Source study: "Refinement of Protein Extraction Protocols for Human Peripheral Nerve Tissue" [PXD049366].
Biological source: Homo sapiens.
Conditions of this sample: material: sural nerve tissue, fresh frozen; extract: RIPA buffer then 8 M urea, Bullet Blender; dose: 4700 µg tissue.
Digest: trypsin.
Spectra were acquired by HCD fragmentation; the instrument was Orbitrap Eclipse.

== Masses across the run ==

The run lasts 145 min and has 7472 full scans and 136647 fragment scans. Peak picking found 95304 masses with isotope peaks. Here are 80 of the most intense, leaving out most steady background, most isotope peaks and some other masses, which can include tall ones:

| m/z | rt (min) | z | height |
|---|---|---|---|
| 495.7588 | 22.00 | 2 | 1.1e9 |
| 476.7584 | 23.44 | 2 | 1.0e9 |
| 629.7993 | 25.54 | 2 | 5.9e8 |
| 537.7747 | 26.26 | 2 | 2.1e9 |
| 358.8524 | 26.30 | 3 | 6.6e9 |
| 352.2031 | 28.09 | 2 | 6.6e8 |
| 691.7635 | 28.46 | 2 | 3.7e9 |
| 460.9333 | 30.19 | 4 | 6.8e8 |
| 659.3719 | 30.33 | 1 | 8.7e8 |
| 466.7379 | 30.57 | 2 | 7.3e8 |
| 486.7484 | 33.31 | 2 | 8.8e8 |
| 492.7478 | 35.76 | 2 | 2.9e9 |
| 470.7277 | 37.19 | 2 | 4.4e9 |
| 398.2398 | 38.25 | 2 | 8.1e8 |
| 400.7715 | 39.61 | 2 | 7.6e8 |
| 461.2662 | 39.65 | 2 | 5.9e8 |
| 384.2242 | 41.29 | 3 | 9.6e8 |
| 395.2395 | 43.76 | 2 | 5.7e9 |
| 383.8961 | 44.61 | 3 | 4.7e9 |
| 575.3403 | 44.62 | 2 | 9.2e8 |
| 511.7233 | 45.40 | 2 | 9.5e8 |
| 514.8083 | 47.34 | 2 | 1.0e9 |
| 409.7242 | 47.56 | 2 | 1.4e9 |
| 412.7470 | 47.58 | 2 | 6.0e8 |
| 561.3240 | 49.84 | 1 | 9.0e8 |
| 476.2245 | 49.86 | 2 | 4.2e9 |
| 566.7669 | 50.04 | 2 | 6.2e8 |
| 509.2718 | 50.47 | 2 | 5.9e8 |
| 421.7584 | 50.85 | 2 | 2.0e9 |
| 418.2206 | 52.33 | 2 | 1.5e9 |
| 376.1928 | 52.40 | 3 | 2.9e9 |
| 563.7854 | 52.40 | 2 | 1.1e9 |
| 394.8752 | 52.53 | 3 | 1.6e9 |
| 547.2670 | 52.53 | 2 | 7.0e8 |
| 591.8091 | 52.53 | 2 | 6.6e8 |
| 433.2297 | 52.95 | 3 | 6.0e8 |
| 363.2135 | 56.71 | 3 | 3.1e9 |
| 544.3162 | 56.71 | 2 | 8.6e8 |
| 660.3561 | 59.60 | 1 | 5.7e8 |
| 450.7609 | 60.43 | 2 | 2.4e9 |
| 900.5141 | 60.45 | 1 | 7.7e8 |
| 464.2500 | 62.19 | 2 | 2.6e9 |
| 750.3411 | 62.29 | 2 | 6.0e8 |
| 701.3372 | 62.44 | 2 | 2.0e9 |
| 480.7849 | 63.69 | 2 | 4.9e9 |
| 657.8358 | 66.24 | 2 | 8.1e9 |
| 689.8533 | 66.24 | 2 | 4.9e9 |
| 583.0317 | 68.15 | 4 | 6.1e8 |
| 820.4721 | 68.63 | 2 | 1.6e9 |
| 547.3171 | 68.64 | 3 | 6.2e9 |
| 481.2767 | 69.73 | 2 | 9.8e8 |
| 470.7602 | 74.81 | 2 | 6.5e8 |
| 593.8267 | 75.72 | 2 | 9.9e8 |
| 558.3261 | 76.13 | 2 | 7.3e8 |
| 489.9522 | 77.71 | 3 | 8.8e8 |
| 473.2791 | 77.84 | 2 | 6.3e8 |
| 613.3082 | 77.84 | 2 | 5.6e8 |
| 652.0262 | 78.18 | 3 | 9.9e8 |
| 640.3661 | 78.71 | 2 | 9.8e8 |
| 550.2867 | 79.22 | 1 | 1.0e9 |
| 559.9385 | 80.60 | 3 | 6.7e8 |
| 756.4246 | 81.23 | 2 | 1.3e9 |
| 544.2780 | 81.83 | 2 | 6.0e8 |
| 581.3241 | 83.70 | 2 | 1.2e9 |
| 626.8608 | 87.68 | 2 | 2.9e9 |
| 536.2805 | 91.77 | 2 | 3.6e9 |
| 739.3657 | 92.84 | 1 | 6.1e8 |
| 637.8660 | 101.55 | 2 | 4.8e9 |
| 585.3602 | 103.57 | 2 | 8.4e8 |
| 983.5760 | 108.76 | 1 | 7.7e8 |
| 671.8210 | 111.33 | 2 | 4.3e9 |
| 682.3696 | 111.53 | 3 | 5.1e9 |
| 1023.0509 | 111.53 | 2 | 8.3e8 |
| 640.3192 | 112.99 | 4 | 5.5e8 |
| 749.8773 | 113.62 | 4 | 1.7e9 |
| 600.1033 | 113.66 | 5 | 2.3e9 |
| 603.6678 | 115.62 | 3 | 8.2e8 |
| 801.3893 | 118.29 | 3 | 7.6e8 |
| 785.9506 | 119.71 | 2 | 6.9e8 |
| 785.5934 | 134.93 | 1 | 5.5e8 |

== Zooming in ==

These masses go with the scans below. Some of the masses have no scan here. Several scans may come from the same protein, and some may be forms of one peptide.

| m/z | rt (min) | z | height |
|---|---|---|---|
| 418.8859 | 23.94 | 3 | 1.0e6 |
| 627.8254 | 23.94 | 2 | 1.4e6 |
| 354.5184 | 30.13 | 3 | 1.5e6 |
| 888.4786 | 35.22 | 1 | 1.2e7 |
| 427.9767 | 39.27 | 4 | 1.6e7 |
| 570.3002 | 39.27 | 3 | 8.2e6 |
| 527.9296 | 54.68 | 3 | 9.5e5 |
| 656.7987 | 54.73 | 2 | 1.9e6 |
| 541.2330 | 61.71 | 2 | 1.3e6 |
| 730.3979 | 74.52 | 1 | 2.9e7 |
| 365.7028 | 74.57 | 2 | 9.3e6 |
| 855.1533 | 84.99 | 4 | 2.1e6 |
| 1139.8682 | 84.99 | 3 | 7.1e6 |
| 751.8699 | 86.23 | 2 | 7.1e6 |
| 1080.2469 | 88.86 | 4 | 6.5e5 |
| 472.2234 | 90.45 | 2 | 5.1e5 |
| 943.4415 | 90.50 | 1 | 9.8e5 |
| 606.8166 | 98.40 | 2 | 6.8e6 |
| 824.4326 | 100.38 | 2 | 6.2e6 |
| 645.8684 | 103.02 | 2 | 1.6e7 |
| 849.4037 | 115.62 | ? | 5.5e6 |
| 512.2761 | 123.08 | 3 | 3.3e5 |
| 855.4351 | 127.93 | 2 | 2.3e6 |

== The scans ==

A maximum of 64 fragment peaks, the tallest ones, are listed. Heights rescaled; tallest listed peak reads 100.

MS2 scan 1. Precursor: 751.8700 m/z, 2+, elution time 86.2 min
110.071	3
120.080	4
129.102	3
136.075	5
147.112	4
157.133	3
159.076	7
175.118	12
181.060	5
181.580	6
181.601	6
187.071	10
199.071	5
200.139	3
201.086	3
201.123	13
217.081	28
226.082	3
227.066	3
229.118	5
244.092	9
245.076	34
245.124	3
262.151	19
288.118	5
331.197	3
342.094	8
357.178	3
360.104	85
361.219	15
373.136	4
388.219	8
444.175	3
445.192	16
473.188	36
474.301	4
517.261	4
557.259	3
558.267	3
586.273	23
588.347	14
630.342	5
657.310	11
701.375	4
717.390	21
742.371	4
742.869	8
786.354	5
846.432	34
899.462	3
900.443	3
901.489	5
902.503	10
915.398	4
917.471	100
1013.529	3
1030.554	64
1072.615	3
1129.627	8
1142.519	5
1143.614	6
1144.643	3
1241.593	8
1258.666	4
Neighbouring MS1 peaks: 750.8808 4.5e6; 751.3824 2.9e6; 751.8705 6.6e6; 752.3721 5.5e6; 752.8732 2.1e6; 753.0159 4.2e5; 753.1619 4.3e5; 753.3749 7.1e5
Annotation:
mz,ion
917.471,y8
217.081,b2
586.273,b5
717.390,y6
1241.593,b11
742.869,precursor-H2O^2
199.071,b2-H2O
1142.519,b10
786.354,b7
147.112,y1
900.443,y8-NH3
129.102,y1-H2O
357.178,int DLQ
899.462,y8-H2O
Shortlist: {"ESQLQEADLQVDK": "low", "ESQQLEADLQVDK": "very low"}
Source protein: Oligophrenin-1 (OPHN1, O60890), if the peptide is right
Another precursor seems to contribute: DAGEGGLSLAIEGPSK [z=2] - b2 187.071, b3 244.092, y3 331.197, b4 373.136, y4 388.219, y5 517.261, y6 630.342, y7 701.375, y9 901.489

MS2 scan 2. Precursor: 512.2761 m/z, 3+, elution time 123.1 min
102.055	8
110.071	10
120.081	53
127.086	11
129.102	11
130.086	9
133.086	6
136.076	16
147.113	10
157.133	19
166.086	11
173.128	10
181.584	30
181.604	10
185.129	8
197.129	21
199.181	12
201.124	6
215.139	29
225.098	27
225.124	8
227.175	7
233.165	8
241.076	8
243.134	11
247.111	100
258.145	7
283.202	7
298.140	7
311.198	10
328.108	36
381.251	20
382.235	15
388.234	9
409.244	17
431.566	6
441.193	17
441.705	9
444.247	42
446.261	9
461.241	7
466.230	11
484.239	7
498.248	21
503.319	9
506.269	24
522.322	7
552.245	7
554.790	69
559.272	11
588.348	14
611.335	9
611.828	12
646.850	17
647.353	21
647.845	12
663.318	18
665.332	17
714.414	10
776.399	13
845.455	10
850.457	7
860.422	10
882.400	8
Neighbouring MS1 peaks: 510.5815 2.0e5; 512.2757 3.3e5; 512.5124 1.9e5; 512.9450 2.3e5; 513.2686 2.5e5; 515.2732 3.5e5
Annotation:
mz,ion
554.790,y10^2
444.247,y4
215.139,a2
506.269,precursor-H2O^3
647.353,y12^2 iso1
498.248,y9^2
646.850,y12^2
409.244,b4-H2O
129.102,y1-H2O
243.134,b2
147.113,y1
130.086,y1-NH3
611.335,y11^2
441.705,y8^2
882.400,y8
225.124,b2-H2O
102.055,a1
258.145,y2-H2O
298.140,int PAE
522.322,b5-H2O
431.566,y12^3
Shortlist: {"ELAILLGMLDPAEK + a sodium ion in place of a proton (+21.982 Da) (site open)": "fairly high"}
Source protein: Peroxiredoxin-6 (PRDX6, P30041)

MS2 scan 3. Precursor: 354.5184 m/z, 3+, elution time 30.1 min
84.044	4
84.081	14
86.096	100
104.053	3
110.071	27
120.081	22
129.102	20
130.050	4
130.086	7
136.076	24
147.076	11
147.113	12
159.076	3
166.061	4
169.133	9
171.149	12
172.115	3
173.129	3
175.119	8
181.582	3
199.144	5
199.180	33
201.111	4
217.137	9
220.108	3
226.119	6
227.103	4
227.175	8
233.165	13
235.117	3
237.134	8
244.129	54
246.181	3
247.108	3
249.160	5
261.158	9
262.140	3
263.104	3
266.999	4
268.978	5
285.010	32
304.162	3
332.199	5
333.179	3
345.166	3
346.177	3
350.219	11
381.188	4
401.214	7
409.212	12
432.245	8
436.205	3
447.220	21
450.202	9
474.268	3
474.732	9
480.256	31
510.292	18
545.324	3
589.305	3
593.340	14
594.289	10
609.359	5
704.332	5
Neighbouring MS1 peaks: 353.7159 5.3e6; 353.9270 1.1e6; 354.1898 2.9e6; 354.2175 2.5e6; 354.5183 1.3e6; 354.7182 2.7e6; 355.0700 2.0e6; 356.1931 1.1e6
Annotation:
mz,ion
86.096,imm L/I
244.129,y2-NH3
129.102,y1-H2O
84.081,imm K-NH3
409.212,y7^2
147.113,y1
474.732,y8^2
217.137,a2
261.158,y2
130.086,y1-NH3
704.332,y6
589.305,y5
104.053,imm M
Shortlist: {"LMLDGDRNK": "high"}
Source protein: Plastin-3 (PLS3, P13797)

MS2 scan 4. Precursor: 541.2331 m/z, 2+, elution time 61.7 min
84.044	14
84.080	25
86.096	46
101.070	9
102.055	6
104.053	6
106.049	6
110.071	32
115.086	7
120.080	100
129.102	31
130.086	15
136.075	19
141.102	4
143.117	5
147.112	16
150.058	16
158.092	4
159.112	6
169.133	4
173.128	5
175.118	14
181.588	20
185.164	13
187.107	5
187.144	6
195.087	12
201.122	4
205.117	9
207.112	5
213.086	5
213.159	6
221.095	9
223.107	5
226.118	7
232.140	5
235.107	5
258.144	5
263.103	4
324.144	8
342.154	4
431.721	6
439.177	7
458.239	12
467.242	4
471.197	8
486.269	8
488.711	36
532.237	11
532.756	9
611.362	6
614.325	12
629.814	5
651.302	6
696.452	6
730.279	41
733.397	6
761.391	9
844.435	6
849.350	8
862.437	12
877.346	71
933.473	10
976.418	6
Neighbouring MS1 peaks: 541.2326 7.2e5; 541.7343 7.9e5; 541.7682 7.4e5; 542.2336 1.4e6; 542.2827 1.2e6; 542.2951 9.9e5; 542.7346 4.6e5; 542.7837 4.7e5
Annotation:
mz,ion
120.080,imm F
877.346,b8
730.279,b7
488.711,b9^2
110.071,imm H
84.044,imm E-H2O
195.087,b2
205.117,y2
324.144,b3-H2O
471.197,b4
849.350,a8
439.177,b8^2
106.049,y1
102.055,imm E
976.418,b9
187.107,y2-H2O
235.107,int DF-CO
342.154,b3
263.103,int DF
Shortlist: {"HGFESGDFVS": "high"}
Source protein: Ubiquitin-like modifier-activating enzyme 1 (UBA1, P22314)

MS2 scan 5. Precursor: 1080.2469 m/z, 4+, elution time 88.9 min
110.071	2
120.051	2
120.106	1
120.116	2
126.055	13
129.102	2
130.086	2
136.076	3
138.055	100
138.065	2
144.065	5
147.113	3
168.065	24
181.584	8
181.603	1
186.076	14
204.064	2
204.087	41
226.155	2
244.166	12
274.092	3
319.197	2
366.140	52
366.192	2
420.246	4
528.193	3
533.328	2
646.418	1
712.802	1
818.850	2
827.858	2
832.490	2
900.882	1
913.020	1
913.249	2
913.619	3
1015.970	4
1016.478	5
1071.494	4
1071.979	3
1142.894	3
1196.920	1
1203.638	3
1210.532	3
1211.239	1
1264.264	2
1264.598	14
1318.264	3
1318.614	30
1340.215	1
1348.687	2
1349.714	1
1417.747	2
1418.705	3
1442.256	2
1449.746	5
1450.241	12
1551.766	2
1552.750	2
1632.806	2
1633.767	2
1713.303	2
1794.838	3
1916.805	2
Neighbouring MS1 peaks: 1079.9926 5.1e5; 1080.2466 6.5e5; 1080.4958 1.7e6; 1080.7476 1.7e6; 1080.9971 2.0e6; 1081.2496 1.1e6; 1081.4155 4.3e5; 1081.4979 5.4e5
Annotation: no ion series assigned
Shortlist: unidentified

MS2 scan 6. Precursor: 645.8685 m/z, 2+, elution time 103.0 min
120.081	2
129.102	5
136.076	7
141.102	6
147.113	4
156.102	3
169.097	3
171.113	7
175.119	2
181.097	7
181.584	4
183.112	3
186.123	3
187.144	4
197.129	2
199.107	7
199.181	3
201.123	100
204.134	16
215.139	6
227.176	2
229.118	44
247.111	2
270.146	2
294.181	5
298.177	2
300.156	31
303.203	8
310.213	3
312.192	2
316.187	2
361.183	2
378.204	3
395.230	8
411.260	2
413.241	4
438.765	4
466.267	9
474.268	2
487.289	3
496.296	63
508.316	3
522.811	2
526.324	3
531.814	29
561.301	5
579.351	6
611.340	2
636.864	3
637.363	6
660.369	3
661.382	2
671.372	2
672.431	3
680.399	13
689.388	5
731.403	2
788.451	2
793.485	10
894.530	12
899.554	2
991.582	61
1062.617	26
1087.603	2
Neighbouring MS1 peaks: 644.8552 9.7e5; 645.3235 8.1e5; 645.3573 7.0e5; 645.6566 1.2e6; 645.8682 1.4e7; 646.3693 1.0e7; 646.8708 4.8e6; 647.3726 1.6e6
Annotation:
mz,ion
201.123,a2
496.296,y9^2
991.582,y9
229.118,b2
300.156,b3
531.814,y10^2
1062.617,y10
204.134,y2
680.399,y6
894.530,y8
793.485,y7
466.267,y4
303.203,y3
171.113,int PT-CO
199.107,int PT
136.076,imm Y
181.097,int PT-H2O
579.351,y5
141.102,int AP-CO
215.139,int TL
294.181,int PTL-H2O
129.102,y1-H2O
689.388,int PTLTLY
187.144,int TL-CO
413.241,int PTLT
147.113,y1
438.765,y8-H2O^2
636.864,precursor-H2O^2
378.204,int TLY
186.123,y2-H2O
169.097,int AP
526.324,int PTLTL
487.289,y9-H2O^2
312.192,int PTL
197.129,int TL-H2O
298.177,int TLT-H2O
611.340,b6
270.146,int APT
1087.603,b10
522.811,y10-H2O^2
316.187,int TLT
Shortlist: {"DIAPTLTLYVGK": "high"}
Source protein: Haptoglobin (HP, P00738) (or a close relative)

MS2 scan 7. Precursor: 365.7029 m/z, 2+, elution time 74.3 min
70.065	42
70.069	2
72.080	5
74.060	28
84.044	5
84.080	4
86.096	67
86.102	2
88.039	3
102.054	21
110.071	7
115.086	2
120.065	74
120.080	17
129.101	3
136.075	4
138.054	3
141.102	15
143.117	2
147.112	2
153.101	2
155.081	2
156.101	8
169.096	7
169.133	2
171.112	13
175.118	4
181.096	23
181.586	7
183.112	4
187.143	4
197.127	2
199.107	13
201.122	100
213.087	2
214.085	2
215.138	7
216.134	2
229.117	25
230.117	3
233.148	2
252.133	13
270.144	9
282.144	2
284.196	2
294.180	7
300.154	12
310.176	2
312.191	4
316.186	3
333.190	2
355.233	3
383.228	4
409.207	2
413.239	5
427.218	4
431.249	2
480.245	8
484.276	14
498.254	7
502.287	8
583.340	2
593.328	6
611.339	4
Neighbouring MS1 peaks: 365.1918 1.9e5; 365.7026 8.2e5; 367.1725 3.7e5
Compared with scan 6, this peptide measures about 560.33 Da lighter. Recurring here: scan 6's b2, b3 and b6. Shifted by that mass: scan 6's y6 to 120.065 (y1 here), y7 to 233.148 (y2 here), y9 to 431.249 (y4 here), y10 to 502.287 (y5 here).
Annotation:
mz,ion
201.122,a2
120.065,y1
86.096,imm L/I
70.065,imm P
74.060,imm T
229.117,b2
181.096,int PT-H2O
102.054,y1-H2O
141.102,int AP-CO
484.276,y5-H2O
171.112,int PT-CO
199.107,int PT
252.133,int APT-H2O
300.154,b3
270.144,int APT
480.245,b5-H2O
502.287,y5
294.180,int PTL-H2O
498.254,b5
169.096,int AP
215.138,y2-H2O
593.328,b6-H2O
413.239,y4-H2O
312.191,int PTL
611.339,b6
383.228,int IAPT
88.039,a1
316.186,y3-H2O
431.249,y4
233.148,y2
282.144,b3-H2O
583.340,a6
Shortlist: {"DIAPTLT": "fairly high"}
Source protein: Haptoglobin (HP, P00738) (or a close relative)

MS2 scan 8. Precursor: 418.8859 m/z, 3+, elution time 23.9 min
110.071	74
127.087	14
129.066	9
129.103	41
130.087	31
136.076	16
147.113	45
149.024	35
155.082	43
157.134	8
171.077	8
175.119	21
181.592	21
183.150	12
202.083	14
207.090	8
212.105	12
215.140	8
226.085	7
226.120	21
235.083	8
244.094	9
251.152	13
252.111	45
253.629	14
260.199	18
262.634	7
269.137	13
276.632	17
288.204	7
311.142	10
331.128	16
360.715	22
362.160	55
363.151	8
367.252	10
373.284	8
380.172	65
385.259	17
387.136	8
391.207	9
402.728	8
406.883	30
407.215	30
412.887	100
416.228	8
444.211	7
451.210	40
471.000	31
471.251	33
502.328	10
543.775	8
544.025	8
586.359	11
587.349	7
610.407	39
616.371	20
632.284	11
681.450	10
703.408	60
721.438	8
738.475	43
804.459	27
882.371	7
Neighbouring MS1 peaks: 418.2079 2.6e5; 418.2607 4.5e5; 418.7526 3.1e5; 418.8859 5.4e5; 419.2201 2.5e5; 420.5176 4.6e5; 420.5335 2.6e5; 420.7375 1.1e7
Annotation:
mz,ion
412.887,precursor-H2O^3
110.071,imm H
380.172,b3
703.408,y6
362.160,b3-H2O
252.111,b2
147.113,y1
129.103,y1-H2O
451.210,b4
130.087,y1-NH3
804.459,y7
616.371,y5
260.199,y2
276.632,b5^2
331.128,int SNE
202.083,int SN
311.142,b6-H2O^2
502.328,y4
244.094,int NE
373.284,y3
235.083,b2-NH3
402.728,y7^2
226.085,int NE-H2O
444.211,int SNEI
882.371,b8
Shortlist: {"HNQATSNEIIK": "high"}
Source protein: Olfactomedin-like protein 1 (OLFML1, Q6UWY5)

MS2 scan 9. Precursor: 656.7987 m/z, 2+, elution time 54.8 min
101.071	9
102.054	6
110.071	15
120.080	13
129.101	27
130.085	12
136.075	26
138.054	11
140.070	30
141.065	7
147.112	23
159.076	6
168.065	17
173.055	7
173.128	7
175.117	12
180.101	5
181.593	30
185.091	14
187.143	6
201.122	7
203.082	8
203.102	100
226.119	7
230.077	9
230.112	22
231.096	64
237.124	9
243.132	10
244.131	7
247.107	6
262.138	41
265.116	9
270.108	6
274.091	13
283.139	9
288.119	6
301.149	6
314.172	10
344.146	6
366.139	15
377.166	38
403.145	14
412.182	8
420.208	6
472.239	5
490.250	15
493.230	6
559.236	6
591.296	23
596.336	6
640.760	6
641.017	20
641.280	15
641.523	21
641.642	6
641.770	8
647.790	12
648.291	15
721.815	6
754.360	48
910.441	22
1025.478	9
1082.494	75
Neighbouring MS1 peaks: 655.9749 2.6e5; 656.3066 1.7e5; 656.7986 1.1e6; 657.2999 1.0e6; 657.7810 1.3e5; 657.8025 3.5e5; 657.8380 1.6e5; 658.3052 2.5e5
Annotation:
mz,ion
203.102,a2
1082.494,y10
231.096,b2
754.360,y6
262.138,y2
377.166,y3
129.101,y1-H2O
136.075,imm Y
147.112,y1
591.296,y5
910.441,y8
490.250,y4
648.291,precursor-NH3^2
403.145,b4
647.790,precursor-H2O^2
130.085,y1-NH3
265.116,int YT
230.077,int GDG
1025.478,y9
237.124,int YT-CO
173.055,int GD
244.131,y2-H2O
559.236,b6
493.230,int YTLN[Deamidated]
288.119,b3
344.146,int LN[Deamidated]D
270.108,b3-H2O
102.054,imm E
247.107,int YT-H2O
472.239,y4-H2O
Shortlist: {"TEGDGVYTLN[Deamidated]DK": "high"}
Source protein: Haptoglobin (HP, P00738) (or a close relative)

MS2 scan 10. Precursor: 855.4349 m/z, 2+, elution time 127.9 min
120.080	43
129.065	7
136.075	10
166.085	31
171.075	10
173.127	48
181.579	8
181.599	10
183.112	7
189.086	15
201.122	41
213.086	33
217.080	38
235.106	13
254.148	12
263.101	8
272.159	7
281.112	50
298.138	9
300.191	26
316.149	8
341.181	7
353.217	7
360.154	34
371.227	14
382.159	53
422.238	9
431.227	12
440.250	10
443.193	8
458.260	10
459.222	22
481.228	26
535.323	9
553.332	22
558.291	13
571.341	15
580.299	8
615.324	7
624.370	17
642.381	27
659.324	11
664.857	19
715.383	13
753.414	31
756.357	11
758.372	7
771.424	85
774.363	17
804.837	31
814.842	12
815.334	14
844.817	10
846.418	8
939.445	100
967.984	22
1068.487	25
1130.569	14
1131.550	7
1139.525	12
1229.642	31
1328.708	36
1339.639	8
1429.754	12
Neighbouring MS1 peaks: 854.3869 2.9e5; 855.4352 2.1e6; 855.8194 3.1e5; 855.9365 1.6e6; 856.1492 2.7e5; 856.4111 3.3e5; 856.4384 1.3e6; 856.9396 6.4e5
Annotation:
mz,ion
939.445,y8
771.424,b8
382.159,y3
281.112,y2
173.127,a2
120.080,imm F
201.122,b2
217.080,int TD
1328.708,b13
360.154,int PDF
213.086,int PD
1229.642,b12
166.085,y1
753.414,b8-H2O
642.381,b7
300.191,b3
481.228,y4
1068.487,y9
553.332,b6-H2O
459.222,int PDFV
624.370,b7-H2O
189.086,int TD-CO
571.341,b6
371.227,b4
1130.569,b11
558.291,int PDFVV
1429.754,b14
1139.525,y10
254.148,int ASL-H2O
458.260,b5
440.250,b5-H2O
298.138,int AEP
316.149,int VTD
580.299,y5
263.101,y2-H2O
1339.639,y12
272.159,int ASL
353.217,b4-H2O
183.112,b2-H2O
Shortlist: {"SLVASLAEPDFVVTDF": "high"}
Source protein: Ubiquitin-like modifier-activating enzyme 1 (UBA1, P22314)

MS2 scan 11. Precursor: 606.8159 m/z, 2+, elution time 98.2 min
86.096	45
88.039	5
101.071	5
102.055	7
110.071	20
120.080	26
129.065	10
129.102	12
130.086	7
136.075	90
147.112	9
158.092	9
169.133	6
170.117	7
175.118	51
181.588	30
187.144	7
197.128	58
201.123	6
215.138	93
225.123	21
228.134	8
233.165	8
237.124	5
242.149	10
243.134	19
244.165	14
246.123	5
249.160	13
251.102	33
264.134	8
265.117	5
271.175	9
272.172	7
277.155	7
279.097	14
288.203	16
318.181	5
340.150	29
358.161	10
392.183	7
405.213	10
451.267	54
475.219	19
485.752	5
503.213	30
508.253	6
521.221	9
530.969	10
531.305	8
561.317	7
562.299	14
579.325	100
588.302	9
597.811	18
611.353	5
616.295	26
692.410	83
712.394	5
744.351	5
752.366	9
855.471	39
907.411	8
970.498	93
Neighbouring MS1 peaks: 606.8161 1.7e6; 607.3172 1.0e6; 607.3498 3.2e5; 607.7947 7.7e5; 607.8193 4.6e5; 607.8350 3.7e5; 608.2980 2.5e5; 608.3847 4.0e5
Annotation:
mz,ion
579.325,y4
970.498,y7
215.138,a2
136.075,imm Y
692.410,y5
451.267,y3
175.118,y1
86.096,imm L/I
855.471,y6
251.102,int DY-CO
503.213,b4-H2O
340.150,b3-H2O
616.295,b5-H2O
225.123,b2-H2O
243.134,b2
597.811,precursor-H2O^2
288.203,y2
279.097,int DY
562.299,y4-NH3
249.160,int YI-CO
242.149,int IQ
405.213,int YIQ
358.161,b3
521.221,b4
158.092,y1-NH3
271.175,y2-NH3
907.411,b7-H2O
102.055,a1
392.183,int IDY
561.317,y4-H2O
277.155,int YI
485.752,y7^2
88.039,imm D
101.071,imm Q
744.351,b6-H2O
Shortlist: {"EIDYIQYLR": "high"}
Source protein: Olfactomedin-like protein 1 (OLFML1, Q6UWY5)

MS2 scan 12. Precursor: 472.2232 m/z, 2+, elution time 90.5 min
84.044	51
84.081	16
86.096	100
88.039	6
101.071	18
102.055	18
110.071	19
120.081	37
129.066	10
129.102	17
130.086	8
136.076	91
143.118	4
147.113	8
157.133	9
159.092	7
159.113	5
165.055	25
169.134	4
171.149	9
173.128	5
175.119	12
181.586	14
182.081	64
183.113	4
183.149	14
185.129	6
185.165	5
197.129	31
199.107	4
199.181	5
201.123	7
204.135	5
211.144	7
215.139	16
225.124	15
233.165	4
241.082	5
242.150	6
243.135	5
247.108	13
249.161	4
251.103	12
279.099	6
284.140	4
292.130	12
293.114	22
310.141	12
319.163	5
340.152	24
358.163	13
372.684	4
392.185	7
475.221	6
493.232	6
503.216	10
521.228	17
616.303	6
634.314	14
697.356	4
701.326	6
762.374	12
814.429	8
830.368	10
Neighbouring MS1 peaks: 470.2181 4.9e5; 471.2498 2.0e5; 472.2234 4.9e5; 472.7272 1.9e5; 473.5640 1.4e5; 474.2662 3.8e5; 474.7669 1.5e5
Against scan 11, the neutral mass is about 269.19 Da lighter. Shared peaks include that scan's b2, b3 and b4. Shifted by that mass: that scan's y3 to 182.081 (y1 here), y4 to 310.141 (y2 here), y7 to 701.326 (y5 here).
Annotation:
mz,ion
86.096,imm L/I
136.076,imm Y
182.081,y1
84.044,imm E-H2O
340.152,b3-H2O
293.114,y2-NH3
101.071,imm Q
102.055,a1
521.228,b4
215.139,a2
225.124,b2-H2O
634.314,b5
358.163,b3
292.130,y2-H2O
251.103,int DY-CO
762.374,b6
310.141,y2
503.216,b4-H2O
392.185,int IDY
242.150,int IQ
493.232,a4
279.099,int DY
701.326,y5
88.039,imm D
616.303,b5-H2O
243.135,b2
Shortlist: {"EIDYIQY": "high"}
Source protein: Olfactomedin-like protein 1 (OLFML1, Q6UWY5)

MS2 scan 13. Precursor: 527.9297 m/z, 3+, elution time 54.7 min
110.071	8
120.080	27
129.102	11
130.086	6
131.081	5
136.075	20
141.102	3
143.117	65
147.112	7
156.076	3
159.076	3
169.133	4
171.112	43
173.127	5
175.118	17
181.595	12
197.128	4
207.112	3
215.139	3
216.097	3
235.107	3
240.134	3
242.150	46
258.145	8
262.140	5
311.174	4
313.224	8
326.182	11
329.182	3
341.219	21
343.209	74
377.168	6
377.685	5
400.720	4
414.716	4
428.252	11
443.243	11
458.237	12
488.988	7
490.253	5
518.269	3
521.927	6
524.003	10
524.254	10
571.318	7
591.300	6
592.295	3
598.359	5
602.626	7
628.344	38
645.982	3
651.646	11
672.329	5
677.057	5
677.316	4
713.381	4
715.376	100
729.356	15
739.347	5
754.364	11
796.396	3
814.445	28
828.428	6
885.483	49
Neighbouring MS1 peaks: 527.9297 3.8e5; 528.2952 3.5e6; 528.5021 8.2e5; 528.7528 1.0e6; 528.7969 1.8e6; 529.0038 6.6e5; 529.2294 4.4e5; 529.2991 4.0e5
Compared with scan 9, the neutral mass is about 269.18 Da heavier. Recurring here: scan 9's y1, y2, y3, y4, y5 and y6. Moved by the same mass: that scan's b4 to 672.329 (b6 here), b6 to 828.428 (b8 here).
Annotation:
mz,ion
136.075,imm Y
729.356,b7
754.364,y6
129.102,y1-H2O
147.112,y1
828.428,b8
377.168,y3
591.300,y5
130.086,y1-NH3
521.927,precursor-H2O^3
490.253,y4
377.685,y6^2
262.140,y2
672.329,b6
414.716,b8^2
Shortlist: {"LRTEGDGVYTLN[Deamidated]DK": "fairly high"}
Source protein: Haptoglobin (HP, P00738) (or a close relative)

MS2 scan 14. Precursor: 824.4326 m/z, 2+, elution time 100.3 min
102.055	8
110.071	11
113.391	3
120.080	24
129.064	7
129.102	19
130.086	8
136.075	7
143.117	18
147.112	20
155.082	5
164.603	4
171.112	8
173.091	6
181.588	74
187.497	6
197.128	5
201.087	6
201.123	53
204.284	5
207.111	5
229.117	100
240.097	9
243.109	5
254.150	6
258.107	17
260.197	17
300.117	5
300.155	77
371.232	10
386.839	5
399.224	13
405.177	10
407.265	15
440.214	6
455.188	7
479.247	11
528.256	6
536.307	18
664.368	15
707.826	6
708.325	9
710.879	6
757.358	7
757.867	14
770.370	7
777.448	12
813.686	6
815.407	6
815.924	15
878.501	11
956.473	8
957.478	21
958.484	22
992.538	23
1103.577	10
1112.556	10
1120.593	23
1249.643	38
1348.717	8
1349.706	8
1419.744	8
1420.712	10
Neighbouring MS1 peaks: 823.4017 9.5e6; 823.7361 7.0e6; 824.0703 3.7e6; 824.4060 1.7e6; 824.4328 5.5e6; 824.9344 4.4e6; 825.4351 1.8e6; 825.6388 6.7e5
Annotation:
mz,ion
229.117,b2
300.155,b3
201.123,a2
1249.643,y10
120.080,imm F
1120.593,y9
992.538,y8
147.112,y1
129.102,y1-H2O
536.307,y4
143.117,int AV-CO
258.107,int EQ
260.197,y2
664.368,y5
815.924,precursor-NH3^2
407.265,y3
399.224,b4
777.448,y6
878.501,y7
1112.556,b10
1103.577,y9-NH3
405.177,int QEF
240.097,int EQ-H2O
130.086,y1-NH3
171.112,int AV
102.055,imm E
1348.717,y11
1419.744,y12
770.370,b7
173.091,int EA-CO
201.087,int EA
243.109,int QN
Shortlist: {"VEAVEQNTLQEFLK": "high"}
Source protein: SH3 domain-binding glutamic acid-rich-like protein 3 (SH3BGRL3, Q9H299)

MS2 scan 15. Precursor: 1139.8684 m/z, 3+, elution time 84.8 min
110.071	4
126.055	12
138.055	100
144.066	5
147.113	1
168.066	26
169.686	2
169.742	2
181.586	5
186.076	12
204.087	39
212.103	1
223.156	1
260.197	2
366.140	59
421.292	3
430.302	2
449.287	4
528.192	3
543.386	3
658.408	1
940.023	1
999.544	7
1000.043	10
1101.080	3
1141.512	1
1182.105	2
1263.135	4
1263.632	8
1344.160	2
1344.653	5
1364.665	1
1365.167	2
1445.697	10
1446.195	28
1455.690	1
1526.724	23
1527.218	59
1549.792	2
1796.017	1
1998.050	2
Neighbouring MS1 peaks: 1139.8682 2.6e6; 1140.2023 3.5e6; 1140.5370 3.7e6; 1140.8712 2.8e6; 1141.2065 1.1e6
Annotation:
mz,ion
138.055,ox HexNAc fragment
366.140,ox HexHexNAc
204.087,ox HexNAc
168.066,ox HexNAc-2H2O
186.076,ox HexNAc-H2O
1000.043,Y1^2 iso1
1263.632,Y4^2 iso1
999.544,Y1^2
144.066,ox HexNAc fragment
1344.653,Y5^2 iso1
110.071,imm H
1263.135,Y4^2
449.287,b4
1101.080,Y2^2
528.192,ox Hex2HexNAc
543.386,y5
421.292,a4
1182.105,Y3^2
1344.160,Y5^2
430.302,y4
260.197,y2
147.113,y1
212.103,int PN
658.408,y6
Shortlist: {"VVLHPN[Glycan:HexNAc4Hex5]YSQVDIGLIK": "fairly high"}
Source protein: Haptoglobin (HP, P00738)

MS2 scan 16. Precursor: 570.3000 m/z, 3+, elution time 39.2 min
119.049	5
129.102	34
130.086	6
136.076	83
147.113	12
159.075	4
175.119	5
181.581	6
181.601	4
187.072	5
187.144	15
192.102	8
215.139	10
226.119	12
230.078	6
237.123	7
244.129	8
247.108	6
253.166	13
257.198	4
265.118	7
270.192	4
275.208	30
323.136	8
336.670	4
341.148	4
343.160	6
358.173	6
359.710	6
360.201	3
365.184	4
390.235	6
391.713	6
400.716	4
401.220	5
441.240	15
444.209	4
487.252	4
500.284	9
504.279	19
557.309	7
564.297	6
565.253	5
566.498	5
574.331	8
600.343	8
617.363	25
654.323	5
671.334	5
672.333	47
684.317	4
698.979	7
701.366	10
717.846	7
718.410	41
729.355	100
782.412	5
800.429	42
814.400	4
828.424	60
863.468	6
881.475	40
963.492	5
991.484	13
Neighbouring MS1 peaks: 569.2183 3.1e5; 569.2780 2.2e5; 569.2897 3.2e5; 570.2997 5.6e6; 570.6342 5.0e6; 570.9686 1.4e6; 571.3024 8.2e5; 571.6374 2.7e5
Compared with scan 13, this peptide measures about 127.11 Da heavier. Shared peaks include that scan's b6, b7, b8 and y1. Moved by the same mass, divided by the ion's charge: scan 13's y3 to 504.279 (y4 here), y4 to 617.363 (y5 here), y5 to 718.410 (y6 here), y6 to 881.475 (y7 here), y6^2 to 441.240 (y7^2 here).
Annotation:
mz,ion
729.355,b7
136.076,imm Y
828.424,b8
672.333,b6
800.429,a8
718.410,y6
881.475,y7
129.102,y1-H2O
275.208,y2
617.363,y5
504.279,y4
441.240,y7^2
187.144,int TL-CO
253.166,b2-NH3
991.484,b9
147.113,y1
215.139,int TL
500.284,b4
244.129,y4-NH3^2
600.343,y5-NH3
237.123,int YT-CO
265.118,int YT
557.309,b5
717.846,b13^2
359.710,y6^2
358.173,int NDK
343.160,int LND
564.297,precursor-H2O^3
230.078,int ND
247.108,int YT-H2O
390.235,y3
130.086,y1-NH3
863.468,y7-H2O
654.323,b6-H2O
963.492,a9
187.072,int EG
257.198,y2-H2O
159.075,int EG-CO
487.252,y4-NH3
365.184,b7^2
270.192,b2
444.209,int TLND
336.670,b6^2
Shortlist: {"LRTEGDGVYTLNDKK": "high"}
Source protein: Haptoglobin (HP, P00738) (or a close relative)

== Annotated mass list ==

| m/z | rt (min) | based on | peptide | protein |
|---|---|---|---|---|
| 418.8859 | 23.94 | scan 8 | HNQATSNEIIK | OLFML1 |
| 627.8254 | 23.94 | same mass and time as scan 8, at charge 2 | HNQATSNEIIK | OLFML1 |
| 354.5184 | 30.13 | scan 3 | LMLDGDRNK | PLS3 |
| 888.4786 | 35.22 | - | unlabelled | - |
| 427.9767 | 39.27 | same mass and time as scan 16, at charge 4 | LRTEGDGVYTLNDKK | HP (or a close relative) |
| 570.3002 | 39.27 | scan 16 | LRTEGDGVYTLNDKK | HP (or a close relative) |
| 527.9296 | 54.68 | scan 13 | LRTEGDGVYTLN[Deamidated]DK | HP (or a close relative) |
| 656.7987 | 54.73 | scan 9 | TEGDGVYTLN[Deamidated]DK | HP (or a close relative) |
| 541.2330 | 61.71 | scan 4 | HGFESGDFVS | UBA1 |
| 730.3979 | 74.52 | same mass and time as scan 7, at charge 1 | DIAPTLT | HP (or a close relative) |
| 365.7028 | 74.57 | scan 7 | DIAPTLT | HP (or a close relative) |
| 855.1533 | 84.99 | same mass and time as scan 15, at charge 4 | VVLHPN[Glycan:HexNAc4Hex5]YSQVDIGLIK | HP |
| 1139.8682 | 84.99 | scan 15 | VVLHPN[Glycan:HexNAc4Hex5]YSQVDIGLIK | HP |
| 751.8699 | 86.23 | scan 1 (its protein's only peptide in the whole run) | ESQLQEADLQVDK (only a guess) | OPHN1, if the peptide is right (rests on one peptide) |
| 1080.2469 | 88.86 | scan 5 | unlabelled | - |
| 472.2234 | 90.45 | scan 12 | EIDYIQY | OLFML1 |
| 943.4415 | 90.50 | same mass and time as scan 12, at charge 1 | EIDYIQY | OLFML1 |
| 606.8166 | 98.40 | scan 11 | EIDYIQYLR | OLFML1 |
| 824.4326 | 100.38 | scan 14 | VEAVEQNTLQEFLK | SH3BGRL3 |
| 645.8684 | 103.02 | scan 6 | DIAPTLTLYVGK | HP (or a close relative) |
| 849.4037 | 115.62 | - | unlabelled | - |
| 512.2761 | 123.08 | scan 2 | ELAILLGMLDPAEK plus a sodium ion in place of a proton (+21.982 Da), site not determined | PRDX6 |
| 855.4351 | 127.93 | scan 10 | SLVASLAEPDFVVTDF | UBA1 |

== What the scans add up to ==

- Scans 4 and 10: 2 peptides of Ubiquitin-like modifier-activating enzyme 1 (UBA1, P22314). These scans cover residues 240-249 and 305-320 of its 1058 residues.
- Scans 6, 7, 9, 13, 15 and 16: 6 peptides of Haptoglobin (HP, P00738). These scans cover residues 58-72, 216-227 and 236-251 of its 406 residues. 5 of the peptides could also come from a close relative.
- Scans 8, 11 and 12: 3 peptides of Olfactomedin-like protein 1 (OLFML1, Q6UWY5). These scans cover residues 98-106 and 228-238 of its 402 residues.